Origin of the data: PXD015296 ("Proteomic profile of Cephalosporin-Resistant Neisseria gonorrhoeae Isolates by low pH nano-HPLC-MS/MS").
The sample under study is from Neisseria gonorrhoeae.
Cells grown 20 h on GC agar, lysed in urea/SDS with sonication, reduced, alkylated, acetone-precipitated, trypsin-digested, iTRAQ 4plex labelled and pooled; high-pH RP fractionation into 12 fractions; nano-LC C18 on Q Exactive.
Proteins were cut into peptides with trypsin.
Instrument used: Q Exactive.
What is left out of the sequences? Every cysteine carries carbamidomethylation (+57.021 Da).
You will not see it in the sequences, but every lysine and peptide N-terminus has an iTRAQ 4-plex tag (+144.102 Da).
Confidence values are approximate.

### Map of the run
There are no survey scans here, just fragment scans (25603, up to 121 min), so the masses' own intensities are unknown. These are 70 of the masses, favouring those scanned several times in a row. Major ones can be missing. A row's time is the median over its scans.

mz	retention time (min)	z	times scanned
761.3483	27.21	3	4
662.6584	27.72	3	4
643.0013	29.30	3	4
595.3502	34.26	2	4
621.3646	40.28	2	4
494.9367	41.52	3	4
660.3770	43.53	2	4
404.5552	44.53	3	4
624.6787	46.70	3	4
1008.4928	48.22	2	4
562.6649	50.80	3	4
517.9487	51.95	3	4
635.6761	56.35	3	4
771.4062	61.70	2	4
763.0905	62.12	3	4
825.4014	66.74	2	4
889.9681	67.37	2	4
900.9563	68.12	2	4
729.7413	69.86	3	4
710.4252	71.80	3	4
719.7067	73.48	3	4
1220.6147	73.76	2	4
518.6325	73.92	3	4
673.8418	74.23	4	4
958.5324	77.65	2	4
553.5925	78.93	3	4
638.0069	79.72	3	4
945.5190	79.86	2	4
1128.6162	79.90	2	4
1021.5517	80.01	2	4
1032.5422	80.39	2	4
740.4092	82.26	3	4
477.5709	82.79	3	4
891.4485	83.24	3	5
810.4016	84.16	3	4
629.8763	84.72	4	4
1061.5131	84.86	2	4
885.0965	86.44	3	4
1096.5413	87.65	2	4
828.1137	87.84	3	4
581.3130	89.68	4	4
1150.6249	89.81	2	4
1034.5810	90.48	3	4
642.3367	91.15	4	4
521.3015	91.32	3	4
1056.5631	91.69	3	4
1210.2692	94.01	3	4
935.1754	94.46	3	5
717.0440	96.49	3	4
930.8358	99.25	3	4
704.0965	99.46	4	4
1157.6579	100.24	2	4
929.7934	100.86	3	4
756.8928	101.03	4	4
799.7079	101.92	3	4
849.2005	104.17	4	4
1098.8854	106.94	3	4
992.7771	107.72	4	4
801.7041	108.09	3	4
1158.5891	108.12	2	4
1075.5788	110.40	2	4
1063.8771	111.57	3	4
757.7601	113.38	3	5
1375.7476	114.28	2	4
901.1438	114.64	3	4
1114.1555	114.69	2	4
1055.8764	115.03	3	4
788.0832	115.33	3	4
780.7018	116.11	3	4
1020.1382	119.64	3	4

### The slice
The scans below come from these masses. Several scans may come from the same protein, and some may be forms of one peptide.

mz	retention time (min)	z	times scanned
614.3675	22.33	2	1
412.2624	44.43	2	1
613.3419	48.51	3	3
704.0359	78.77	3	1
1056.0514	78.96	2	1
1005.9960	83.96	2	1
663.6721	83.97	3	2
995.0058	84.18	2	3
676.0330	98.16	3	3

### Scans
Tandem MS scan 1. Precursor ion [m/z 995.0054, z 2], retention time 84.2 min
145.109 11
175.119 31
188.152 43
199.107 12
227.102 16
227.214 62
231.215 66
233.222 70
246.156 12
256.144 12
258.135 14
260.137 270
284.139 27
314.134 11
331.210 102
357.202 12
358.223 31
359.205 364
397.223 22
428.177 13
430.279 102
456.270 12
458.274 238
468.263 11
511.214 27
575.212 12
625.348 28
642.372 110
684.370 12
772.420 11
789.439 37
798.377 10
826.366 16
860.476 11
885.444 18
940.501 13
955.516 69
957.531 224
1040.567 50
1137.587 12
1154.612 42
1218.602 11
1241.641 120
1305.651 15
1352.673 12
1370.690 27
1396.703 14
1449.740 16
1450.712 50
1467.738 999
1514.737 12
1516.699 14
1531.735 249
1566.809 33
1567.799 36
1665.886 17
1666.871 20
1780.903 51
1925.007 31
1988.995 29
Fragment ions: whole tag 145.109, y1 175.119, int. PE-CO 199.107, int. PE 227.102, y2 246.156, int. PW-CO 256.144, b1 260.137, int. PW 284.139, int. PES 314.134, a2 331.210, b2 359.205, int. PWL 397.223, int. PESN 428.177, a3 430.279, b3 458.274, int. PWLA 468.263, int. PESNM(ox) 575.212, y5-NH3 625.348, y5 642.372, b5 684.370, y6-NH3 772.420, y6 789.439, y7 860.476, b7 885.444, y8-NH3 940.501, y8 957.531, y9-CH4SO 1040.567, y10-CH4SO 1154.612, y10 1218.602, y11-CH4SO 1241.641, y11 1305.651, y12-CH4SO 1370.690, y13-CH4SO 1467.738, y13 1531.735, y14-CH4SO 1566.809, y14-CH4SO isotope 1567.799, precursor 1988.995
Leading candidate: DVVPESNM(ox)PAFPWLAR (0.99)

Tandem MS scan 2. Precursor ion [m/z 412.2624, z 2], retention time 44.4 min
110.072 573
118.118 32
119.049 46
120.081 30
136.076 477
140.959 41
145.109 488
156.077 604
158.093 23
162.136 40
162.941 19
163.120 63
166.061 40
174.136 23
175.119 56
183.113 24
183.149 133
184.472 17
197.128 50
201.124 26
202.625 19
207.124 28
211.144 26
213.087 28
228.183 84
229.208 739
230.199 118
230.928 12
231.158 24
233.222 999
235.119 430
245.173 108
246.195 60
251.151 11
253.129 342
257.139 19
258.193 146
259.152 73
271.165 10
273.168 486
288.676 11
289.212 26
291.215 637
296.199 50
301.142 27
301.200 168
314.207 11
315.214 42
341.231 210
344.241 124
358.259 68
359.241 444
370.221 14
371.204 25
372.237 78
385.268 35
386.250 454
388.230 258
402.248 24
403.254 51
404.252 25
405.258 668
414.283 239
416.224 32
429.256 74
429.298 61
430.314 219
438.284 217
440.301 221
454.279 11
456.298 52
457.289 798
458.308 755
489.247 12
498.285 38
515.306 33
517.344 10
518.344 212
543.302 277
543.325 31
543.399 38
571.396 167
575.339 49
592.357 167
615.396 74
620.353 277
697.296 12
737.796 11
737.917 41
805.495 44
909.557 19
Fragment ions: no ion series assigned
Leading candidate: no reliable match

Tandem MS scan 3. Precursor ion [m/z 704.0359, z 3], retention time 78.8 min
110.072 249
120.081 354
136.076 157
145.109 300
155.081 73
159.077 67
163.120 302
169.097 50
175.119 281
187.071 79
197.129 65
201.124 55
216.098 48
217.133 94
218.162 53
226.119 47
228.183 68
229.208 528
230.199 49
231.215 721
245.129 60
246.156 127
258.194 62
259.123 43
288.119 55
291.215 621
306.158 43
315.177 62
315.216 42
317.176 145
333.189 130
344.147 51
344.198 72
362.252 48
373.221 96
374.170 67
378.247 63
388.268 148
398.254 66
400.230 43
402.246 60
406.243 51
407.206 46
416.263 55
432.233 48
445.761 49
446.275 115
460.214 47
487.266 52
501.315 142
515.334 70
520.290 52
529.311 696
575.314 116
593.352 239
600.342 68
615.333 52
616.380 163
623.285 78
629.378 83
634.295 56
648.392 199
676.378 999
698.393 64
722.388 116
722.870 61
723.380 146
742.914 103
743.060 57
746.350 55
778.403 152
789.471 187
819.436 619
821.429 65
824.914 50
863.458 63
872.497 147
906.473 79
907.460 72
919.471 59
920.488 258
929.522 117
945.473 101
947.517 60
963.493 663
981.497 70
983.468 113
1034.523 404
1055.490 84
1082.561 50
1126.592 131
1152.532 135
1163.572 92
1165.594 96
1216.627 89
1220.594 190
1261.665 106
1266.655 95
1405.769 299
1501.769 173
Fragment ions: F immonium 120.081, whole tag 145.109, y1 175.119, int. AGS 216.098, a1 218.162, b1 246.156, int. TGE 288.119, b2-H2O 315.177, b2 333.189, int. PVF 344.198, int. PFE 374.170, a3 402.246, y4 446.275, a4 501.315, b4 529.311, y5 575.314, b5 676.378, y6 722.388, b6 789.471, y7 819.436, b7-H2O 872.497, y8 906.473, b8-H2O 929.522, y9-H2O 945.473, b8 947.517, y9 963.493, y10 1034.523, y11 1163.572, y12 1220.594
Leading candidate: TSPVFLTGEAGSPFETVAR (0.99)

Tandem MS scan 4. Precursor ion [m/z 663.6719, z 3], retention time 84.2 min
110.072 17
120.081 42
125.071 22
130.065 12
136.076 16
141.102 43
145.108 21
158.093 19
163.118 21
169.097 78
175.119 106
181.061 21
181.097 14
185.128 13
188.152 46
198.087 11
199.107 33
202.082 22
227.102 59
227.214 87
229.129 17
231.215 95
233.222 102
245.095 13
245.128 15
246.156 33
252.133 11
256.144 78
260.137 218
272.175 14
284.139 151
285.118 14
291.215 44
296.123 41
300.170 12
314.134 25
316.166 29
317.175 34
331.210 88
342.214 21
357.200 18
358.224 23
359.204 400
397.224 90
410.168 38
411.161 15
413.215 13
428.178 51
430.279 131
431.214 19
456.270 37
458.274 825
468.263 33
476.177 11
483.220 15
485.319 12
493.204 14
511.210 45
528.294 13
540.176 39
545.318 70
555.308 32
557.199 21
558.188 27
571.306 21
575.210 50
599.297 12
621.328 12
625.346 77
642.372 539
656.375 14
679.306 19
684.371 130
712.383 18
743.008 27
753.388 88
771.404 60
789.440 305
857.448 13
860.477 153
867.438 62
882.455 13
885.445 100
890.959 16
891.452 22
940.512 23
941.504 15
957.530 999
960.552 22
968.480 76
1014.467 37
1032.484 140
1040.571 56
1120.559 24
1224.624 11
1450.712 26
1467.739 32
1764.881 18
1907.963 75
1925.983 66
Same neutral mass as scan 1, in a different charge state and at about the same time. The peaks in common include scan 1's b5, b7, y1, y2, y5, y6, y7 and y8.
Fragment ions: F immonium 120.081, int. PA-CO 141.102, whole tag 145.108, y1-NH3 158.093, int. PA 169.097, y1 175.119, int. LA 185.128, int. PE-CO 199.107, int. SN 202.082, int. PE 227.102, y2-NH3 229.129, int. M(ox)P 245.095, int. FP 245.128, y2 246.156, int. PW-CO 256.144, b1 260.137, int. WL-CO 272.175, int. PW 284.139, int. PES-H2O 296.123, int. WL 300.170, int. PES 314.134, int. PAF 316.166, a2 331.210, y3-NH3 342.214, b2 359.204, int. PWL 397.224, int. PAFP 413.215, int. PESN 428.178, a3 430.279, b3 458.274, int. PWLA 468.263, y4-NH3 528.294, y4 545.318, int. PESNM(ox) 575.210, int. PAFPW 599.297, y5-NH3 625.346, y5 642.372, a5 656.375, b5 684.371, int. PAFPWL 712.383, b6-H2O 753.388, b6 771.404, y6 789.440, a7 857.448, y7 860.477, b7-H2O 867.438, b7 885.445, y8-NH3 940.512, y8 957.530, b8-CH4SO 968.480, b8-H2O 1014.467, b8 1032.484, y9-CH4SO 1040.571, y13-CH4SO 1467.739
Leading candidate: DVVPESNM(ox)PAFPWLAR (0.99)

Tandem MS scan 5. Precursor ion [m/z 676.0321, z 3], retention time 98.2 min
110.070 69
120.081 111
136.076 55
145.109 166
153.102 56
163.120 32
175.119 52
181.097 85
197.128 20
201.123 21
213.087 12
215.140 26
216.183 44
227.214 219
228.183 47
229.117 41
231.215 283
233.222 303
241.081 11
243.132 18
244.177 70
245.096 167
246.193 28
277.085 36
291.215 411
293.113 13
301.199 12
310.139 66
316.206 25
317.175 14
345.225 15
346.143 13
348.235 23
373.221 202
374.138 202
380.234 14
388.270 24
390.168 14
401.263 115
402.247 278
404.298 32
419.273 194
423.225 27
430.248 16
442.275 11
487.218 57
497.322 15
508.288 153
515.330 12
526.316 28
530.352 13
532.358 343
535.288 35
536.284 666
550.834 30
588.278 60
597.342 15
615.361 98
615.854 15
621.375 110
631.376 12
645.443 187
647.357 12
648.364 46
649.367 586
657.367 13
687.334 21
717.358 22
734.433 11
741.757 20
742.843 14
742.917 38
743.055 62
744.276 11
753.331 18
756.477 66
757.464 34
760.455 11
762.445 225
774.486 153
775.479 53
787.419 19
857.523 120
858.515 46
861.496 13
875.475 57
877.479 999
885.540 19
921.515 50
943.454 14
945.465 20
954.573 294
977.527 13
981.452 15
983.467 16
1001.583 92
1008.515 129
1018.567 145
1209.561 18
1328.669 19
Fragment ions: Y immonium 136.076, whole tag 145.109, int. ID-CO 201.123, int. EL-CO 215.140, a1 216.183, int. ID 229.117, int. EL 243.132, b1 244.177, int. PM(ox) 245.096, int. M(ox)E 277.085, y1 291.215, int. EY 293.113, a2 345.225, b2 373.221, int. PM(ox)E 374.138, int. M(ox)EL 390.168, y2-H2O 401.263, y2-NH3 402.247, y2 419.273, a3 508.288, y3-NH3 515.330, y3 532.358, b3 536.284, a4 621.375, y4 645.443, b4 649.367, y5-H2O 756.477, y5-NH3 757.464, b5 762.445, y5 774.486, y6-CH4SO 857.523, b6 877.479, y6 921.515, y7-CH4SO 954.573, b7 1008.515, y7 1018.567
Leading candidate: VEYLIDMPM(ox)ELLQK (0.99)

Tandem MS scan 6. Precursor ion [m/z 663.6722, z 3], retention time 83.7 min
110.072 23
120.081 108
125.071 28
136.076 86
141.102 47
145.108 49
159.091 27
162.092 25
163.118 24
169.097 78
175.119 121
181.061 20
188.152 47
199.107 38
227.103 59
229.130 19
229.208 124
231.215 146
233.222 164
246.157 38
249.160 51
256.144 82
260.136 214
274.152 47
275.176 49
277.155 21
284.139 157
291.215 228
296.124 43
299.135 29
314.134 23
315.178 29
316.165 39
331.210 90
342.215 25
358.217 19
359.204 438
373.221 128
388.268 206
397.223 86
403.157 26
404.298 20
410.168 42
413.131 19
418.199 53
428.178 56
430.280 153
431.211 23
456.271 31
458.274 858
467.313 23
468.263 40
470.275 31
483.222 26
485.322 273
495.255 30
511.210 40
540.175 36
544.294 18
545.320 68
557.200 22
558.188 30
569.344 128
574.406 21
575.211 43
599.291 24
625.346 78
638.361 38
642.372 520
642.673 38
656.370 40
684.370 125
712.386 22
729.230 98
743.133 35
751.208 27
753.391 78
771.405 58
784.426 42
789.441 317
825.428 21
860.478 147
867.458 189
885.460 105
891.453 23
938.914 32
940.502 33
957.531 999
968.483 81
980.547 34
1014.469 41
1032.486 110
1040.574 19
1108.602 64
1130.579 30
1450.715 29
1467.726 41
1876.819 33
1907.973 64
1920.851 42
The same precursor as scan 4. Shared peaks include scan 4's b8, y1, y2, y4, y5, y6, y7 and y8.
Fragment ions: F immonium 120.081, int. PA-CO 141.102, whole tag 145.108, W immonium 159.091, int. PA 169.097, y1 175.119, int. PE-CO 199.107, int. PE 227.103, y2-NH3 229.130, y2 246.157, int. PW-CO 256.144, b1 260.136, int. PW 284.139, int. PES-H2O 296.124, int. PES 314.134, int. PAF 316.165, a2 331.210, y3-NH3 342.215, b2 359.204, int. PWL 397.223, int. PESN 428.178, a3 430.280, int. FPW 431.211, b3 458.274, int. PWLA 468.263, int. FPWL 544.294, y4 545.320, int. PESNM(ox) 575.211, y5-NH3 625.346, y5 642.372, b5 684.370, int. PAFPWL 712.386, b6-H2O 753.391, b6 771.405, y6 789.441, y7 860.478, y8-NH3 940.502, y8 957.531, b8-CH4SO 968.483, b8-H2O 1014.469, b8 1032.486, y9-CH4SO 1040.574
Leading candidate: DVVPESNM(ox)PAFPWLAR (0.99)
Probably mixed in: EVPVSQTIYIEADDFAENPPK [z=4] - y1 291.215, b2 373.221, y2 388.268, b3 470.275, y3 485.322, b4 569.344, b5 656.370

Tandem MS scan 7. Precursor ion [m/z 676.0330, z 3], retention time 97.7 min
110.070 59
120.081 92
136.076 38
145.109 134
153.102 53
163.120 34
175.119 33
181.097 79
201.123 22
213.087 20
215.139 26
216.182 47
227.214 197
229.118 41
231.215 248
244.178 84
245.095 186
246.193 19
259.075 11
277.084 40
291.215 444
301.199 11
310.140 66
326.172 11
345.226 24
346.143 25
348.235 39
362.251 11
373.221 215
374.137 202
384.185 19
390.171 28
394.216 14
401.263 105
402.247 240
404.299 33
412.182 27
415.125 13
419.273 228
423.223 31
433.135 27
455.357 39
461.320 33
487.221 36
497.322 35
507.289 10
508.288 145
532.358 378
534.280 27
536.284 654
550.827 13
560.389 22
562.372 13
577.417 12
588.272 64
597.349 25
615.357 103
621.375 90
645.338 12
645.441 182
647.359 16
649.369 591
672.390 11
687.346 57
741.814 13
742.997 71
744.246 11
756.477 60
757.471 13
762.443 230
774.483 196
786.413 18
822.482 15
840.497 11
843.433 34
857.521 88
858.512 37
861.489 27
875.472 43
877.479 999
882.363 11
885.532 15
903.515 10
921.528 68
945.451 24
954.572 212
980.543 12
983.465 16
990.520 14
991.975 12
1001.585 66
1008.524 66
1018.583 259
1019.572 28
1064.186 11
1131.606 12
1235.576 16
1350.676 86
The same precursor as scan 5. Shared peaks include that scan's b6, b7, y1, y2, y3, y4, y5 and y6.
Fragment ions: Y immonium 136.076, whole tag 145.109, int. ID-CO 201.123, a1 216.182, int. ID 229.118, b1 244.178, int. PM(ox) 245.095, int. M(ox)E-H2O 259.075, int. M(ox)E 277.084, y1 291.215, a2 345.226, b2 373.221, int. PM(ox)E 374.137, int. M(ox)EL 390.171, y2-H2O 401.263, y2-NH3 402.247, y2 419.273, int. PM(ox)EL 487.221, a3 508.288, y3 532.358, b3 536.284, a4 621.375, y4 645.441, b4 649.369, y5-H2O 756.477, y5 774.483, y6-CH4SO 857.521, b6 877.479, y6-H2O 903.515, y6 921.528, y7-CH4SO 954.572, b7 1008.524, y8-H2O 1131.606
Leading candidate: VEYLIDMPM(ox)ELLQK (0.99)

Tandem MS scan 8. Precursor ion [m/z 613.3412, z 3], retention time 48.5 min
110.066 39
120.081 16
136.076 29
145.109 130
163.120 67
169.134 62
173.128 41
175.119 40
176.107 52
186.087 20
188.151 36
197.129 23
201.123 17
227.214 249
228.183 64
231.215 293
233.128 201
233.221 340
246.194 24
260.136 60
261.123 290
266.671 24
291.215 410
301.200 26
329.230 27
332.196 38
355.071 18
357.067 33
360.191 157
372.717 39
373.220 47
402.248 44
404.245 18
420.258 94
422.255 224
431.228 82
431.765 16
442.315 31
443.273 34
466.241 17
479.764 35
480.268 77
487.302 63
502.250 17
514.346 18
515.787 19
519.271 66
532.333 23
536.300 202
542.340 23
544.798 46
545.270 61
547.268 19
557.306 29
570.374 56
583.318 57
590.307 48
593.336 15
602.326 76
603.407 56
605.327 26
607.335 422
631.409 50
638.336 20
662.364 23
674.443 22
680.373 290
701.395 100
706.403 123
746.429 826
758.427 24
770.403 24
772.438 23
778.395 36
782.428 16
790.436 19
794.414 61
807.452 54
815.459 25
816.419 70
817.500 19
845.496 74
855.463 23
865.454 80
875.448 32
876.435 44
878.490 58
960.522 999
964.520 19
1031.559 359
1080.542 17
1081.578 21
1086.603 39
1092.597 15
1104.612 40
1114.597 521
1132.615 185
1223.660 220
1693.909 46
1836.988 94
Fragment ions: whole tag 145.109, int. TV-CO 173.128, int. AN 186.087, int. TV 201.123, b1 260.136, b2++ 266.671, y1 291.215, y2-H2O 404.245, y2 422.255, int. KVD 487.302, y3-NH3 519.271, b2 532.333, y3 536.300, y4-NH3 590.307, a3 603.407, y4 607.335, y5 706.403, b4 746.429, y6 807.452, a5 817.500, b5 845.496, y7 878.490, b6 960.522, b7 1031.559, a8 1104.612, b8-H2O 1114.597, b8 1132.615
Leading candidate: N(deam)KVDVDATVANMK (0.99)

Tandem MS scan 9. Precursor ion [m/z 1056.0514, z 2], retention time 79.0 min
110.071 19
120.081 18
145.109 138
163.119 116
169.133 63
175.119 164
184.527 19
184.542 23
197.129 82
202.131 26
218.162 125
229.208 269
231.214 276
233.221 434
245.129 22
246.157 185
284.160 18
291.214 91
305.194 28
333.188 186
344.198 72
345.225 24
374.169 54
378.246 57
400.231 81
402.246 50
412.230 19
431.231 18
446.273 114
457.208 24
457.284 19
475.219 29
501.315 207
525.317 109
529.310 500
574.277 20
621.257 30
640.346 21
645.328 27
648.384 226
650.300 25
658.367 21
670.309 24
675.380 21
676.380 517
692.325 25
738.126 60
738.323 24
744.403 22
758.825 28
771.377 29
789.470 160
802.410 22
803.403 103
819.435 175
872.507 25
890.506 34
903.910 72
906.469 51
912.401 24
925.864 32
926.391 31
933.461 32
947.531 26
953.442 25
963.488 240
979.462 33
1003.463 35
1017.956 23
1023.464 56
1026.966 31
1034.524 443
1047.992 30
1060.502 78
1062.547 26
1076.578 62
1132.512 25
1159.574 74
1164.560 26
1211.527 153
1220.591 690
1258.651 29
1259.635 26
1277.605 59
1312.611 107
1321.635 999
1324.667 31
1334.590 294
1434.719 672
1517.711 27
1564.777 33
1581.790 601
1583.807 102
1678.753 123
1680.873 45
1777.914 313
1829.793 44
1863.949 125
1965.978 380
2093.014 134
Fragment ions: F immonium 120.081, whole tag 145.109, int. PV-CO 169.133, y1 175.119, int. PV 197.129, a1 218.162, int. PF 245.129, b1 246.157, int. SPV 284.160, a2 305.194, b2 333.188, int. PVF 344.198, y3 345.225, int. PFE 374.169, a3 402.246, b3-H2O 412.230, int. SPVF 431.231, y4 446.273, int. PVFL 457.284, int. PFET 475.219, a4 501.315, b4 529.310, int. PFETVA 645.328, a5 648.384, b5-H2O 658.367, b5 676.380, b6 789.470, y7-NH3 802.410, y7 819.435, b7-H2O 872.507, b7 890.506, y8 906.469, b8 947.531, y9 963.488, y10 1034.524, b9 1076.578, y12 1220.591, y13 1321.635, y14 1434.719, y15-NH3 1564.777, y15 1581.790, y16 1680.873, y17 1777.914
Leading candidate: TSPVFLTGEAGSPFETVAR isolated at M+1 (0.99)

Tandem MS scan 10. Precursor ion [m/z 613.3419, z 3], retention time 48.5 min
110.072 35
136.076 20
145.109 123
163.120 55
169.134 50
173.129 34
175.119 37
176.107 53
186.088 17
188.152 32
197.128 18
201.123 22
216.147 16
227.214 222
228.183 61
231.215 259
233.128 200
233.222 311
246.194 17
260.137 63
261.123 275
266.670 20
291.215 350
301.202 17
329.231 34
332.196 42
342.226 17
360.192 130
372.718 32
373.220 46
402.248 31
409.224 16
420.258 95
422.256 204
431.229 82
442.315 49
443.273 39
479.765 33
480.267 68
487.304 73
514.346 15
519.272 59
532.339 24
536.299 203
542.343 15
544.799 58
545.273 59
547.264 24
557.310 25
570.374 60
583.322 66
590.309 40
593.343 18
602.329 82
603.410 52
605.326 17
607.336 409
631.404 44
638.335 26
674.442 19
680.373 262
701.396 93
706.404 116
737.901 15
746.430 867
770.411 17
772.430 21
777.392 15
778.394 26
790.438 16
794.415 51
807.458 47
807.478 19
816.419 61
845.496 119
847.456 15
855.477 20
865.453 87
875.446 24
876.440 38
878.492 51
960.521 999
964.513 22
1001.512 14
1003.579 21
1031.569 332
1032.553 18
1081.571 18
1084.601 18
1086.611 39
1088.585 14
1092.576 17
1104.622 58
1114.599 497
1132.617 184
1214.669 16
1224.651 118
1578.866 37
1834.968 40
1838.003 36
Same precursor as scan 8 and at about the same time. Recurring here: that scan's b8, y1, y2, y3, y4, y5, y6 and y7.
Fragment ions: whole tag 145.109, int. TV-CO 173.129, int. AN 186.088, int. TV 201.123, b1 260.137, b2++ 266.670, y1 291.215, y2 422.256, y7-NH3++ 431.229, int. KVD 487.304, y3-NH3 519.272, b2 532.339, y3 536.299, y4-NH3 590.309, a3 603.410, y4 607.336, b3 631.404, y5 706.404, b4 746.430, y6 807.458, b5 845.496, y7 878.492, b6 960.521, b7 1031.569, y9 1092.576, a8 1104.622, b8-H2O 1114.599, b8 1132.617, b9-NH3 1214.669, y12 1578.866, precursor 1838.003
Leading candidate: N(deam)KVDVDATVANMK (0.99)

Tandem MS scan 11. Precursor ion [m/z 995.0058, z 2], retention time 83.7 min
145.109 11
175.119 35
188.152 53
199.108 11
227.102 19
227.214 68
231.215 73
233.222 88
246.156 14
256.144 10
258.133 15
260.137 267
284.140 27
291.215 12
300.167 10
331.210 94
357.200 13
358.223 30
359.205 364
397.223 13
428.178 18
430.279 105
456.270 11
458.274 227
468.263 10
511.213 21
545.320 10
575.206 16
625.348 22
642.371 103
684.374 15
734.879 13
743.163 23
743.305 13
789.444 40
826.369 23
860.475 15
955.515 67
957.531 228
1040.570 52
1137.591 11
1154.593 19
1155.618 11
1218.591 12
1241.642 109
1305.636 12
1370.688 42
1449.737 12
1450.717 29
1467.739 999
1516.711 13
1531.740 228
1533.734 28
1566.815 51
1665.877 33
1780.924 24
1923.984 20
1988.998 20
The same precursor as scan 1. Shared peaks include scan 1's y1, y2, y5, y6, y7, y8, y11 and y13.
Fragment ions: whole tag 145.109, y1 175.119, int. PE-CO 199.108, int. PE 227.102, y2 246.156, int. PW-CO 256.144, b1 260.137, int. PW 284.140, a2 331.210, b2 359.205, int. PWL 397.223, int. PESN 428.178, a3 430.279, b3 458.274, int. PWLA 468.263, y4 545.320, y5-NH3 625.348, y5 642.371, b5 684.374, y6 789.444, y7 860.475, y8 957.531, y9-CH4SO 1040.570, y11-CH4SO 1241.642, y11 1305.636, y12-CH4SO 1370.688, y13-CH4SO 1467.739, y13 1531.740, y14-CH4SO 1566.815, y15-CH4SO 1665.877, precursor 1988.998
Leading candidate: DVVPESNM(ox)PAFPWLAR (0.99)

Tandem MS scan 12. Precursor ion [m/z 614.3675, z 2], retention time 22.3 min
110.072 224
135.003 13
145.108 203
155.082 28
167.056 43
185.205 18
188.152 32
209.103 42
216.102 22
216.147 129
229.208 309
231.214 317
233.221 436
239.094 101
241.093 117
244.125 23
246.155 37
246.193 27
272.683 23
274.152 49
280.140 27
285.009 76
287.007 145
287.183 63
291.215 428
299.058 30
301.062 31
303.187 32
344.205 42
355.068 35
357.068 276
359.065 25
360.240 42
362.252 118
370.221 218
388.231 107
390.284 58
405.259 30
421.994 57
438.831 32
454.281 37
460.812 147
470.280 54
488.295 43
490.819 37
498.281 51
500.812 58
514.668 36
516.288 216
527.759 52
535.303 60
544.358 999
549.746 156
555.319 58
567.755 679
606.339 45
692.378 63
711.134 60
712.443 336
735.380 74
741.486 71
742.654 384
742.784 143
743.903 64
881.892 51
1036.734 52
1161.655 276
Fragment ions: whole tag 145.108, a1 188.152, b1 216.147, b2 287.183, y1 291.215, a3 360.240, b3-H2O 370.221, b3 388.231, y2 390.284, a4 488.295, b4-H2O 498.281, b4 516.288, y4 544.358, y6 712.443
Leading candidate: AATQPAPGVK (0.99)

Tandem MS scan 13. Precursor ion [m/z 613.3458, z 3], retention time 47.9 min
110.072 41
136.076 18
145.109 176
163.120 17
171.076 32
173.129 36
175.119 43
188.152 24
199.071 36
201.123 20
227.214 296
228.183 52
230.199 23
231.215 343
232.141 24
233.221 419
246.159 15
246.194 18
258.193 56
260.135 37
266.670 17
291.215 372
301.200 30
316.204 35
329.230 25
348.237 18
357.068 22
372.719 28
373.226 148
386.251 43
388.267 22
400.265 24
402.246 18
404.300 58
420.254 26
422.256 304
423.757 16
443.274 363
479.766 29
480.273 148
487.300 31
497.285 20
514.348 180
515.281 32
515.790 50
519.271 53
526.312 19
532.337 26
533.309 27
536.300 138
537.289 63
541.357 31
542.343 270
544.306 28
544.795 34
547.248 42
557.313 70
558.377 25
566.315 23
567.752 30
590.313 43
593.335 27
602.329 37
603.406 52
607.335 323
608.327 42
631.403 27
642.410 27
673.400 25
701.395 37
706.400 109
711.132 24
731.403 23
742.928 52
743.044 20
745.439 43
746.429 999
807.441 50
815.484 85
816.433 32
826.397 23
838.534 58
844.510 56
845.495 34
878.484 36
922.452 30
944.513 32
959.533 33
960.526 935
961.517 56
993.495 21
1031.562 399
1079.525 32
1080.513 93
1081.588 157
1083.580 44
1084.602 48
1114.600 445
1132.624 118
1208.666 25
The same precursor as scan 10. Recurring here: scan 10's b6, b7, y1, y2, y3, y4, y5 and y7.
Fragment ions: whole tag 145.109, int. TV-CO 173.129, int. TV 201.123, a1 232.141, b1 260.135, b2++ 266.670, y1 291.215, b3++ 316.204, y2 422.256, int. KVD 487.300, y3-NH3 519.271, b2 532.337, y3 536.300, y4-NH3 590.313, a3 603.406, y4 607.335, b3 631.403, y5 706.400, b4 746.429, b5 845.495, y7 878.484, b6 960.526, b7 1031.562, b8-H2O 1114.600
Leading candidate: N(deam)KVDVDATVANMK (0.75) or NKVDVDATVANMK isolated at M+1 (0.10)

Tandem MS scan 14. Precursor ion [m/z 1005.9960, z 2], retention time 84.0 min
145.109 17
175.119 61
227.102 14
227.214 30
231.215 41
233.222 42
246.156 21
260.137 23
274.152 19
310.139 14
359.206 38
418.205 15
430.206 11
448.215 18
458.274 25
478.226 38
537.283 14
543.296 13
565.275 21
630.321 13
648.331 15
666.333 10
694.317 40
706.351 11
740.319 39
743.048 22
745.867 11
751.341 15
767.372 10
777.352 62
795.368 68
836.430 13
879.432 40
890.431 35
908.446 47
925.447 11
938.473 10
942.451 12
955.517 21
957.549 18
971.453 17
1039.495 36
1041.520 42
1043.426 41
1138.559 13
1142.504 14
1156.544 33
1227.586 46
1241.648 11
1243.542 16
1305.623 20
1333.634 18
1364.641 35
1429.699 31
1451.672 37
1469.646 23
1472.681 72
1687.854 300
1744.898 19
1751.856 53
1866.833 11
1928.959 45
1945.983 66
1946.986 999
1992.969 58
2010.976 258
Fragment ions: whole tag 145.109, y1 175.119, y2 246.156, b1 260.137, b2 359.206, b3 458.274, b5 706.351, y11-CH4SO 1241.648, b11-CH4SO 1305.623, y15-CH4SO 1687.854, y15 1751.856, precursor 2010.976
Leading candidate: DVVPESNM(ox)PAFPWLAR, carrying a sodium ion in place of a proton (+21.982 Da) at an undetermined site (0.35) or DVVPESNMPAFPW(ox)LAR with a sodium ion in place of a proton (+21.982 Da) (unlocalised) (0.05) or another sequence or form (0.60)

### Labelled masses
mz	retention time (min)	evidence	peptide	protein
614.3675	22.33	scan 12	AATQPAPGVK	ccoO
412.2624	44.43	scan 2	unlabelled	-
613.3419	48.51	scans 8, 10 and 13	N(deam)KVDVDATVANMK	ccoO
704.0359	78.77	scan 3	TSPVFLTGEAGSPFETVAR	glnG
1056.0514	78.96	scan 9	TSPVFLTGEAGSPFETVAR isolated at M+1	glnG
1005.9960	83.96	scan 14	DVVPESNM(ox)PAFPWLAR with a sodium ion in place of a proton (+21.982 Da); the site is not settled (only a guess)	ccoO, if the peptide is right
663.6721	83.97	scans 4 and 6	DVVPESNM(ox)PAFPWLAR	ccoO
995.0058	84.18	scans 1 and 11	DVVPESNM(ox)PAFPWLAR	ccoO
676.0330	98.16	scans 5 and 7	VEYLIDMPM(ox)ELLQK	glnG

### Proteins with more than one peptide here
- Scans 1, 4, 6, 8, 10, 11, 12 and 13: 3 peptides of Cbb3-type cytochrome c oxidase subunit II (ccoO, A0A1D3J6K2). These scans cover residues 38-47 and 130-158 of its 203 residues. Scan 14 may belong here too.
- Scans 3, 5, 7 and 9: 2 peptides of Two-component system transcriptional response regulator (glnG, A0A4T9U820). These scans cover residues 156-174 and 189-202 of its 425 residues.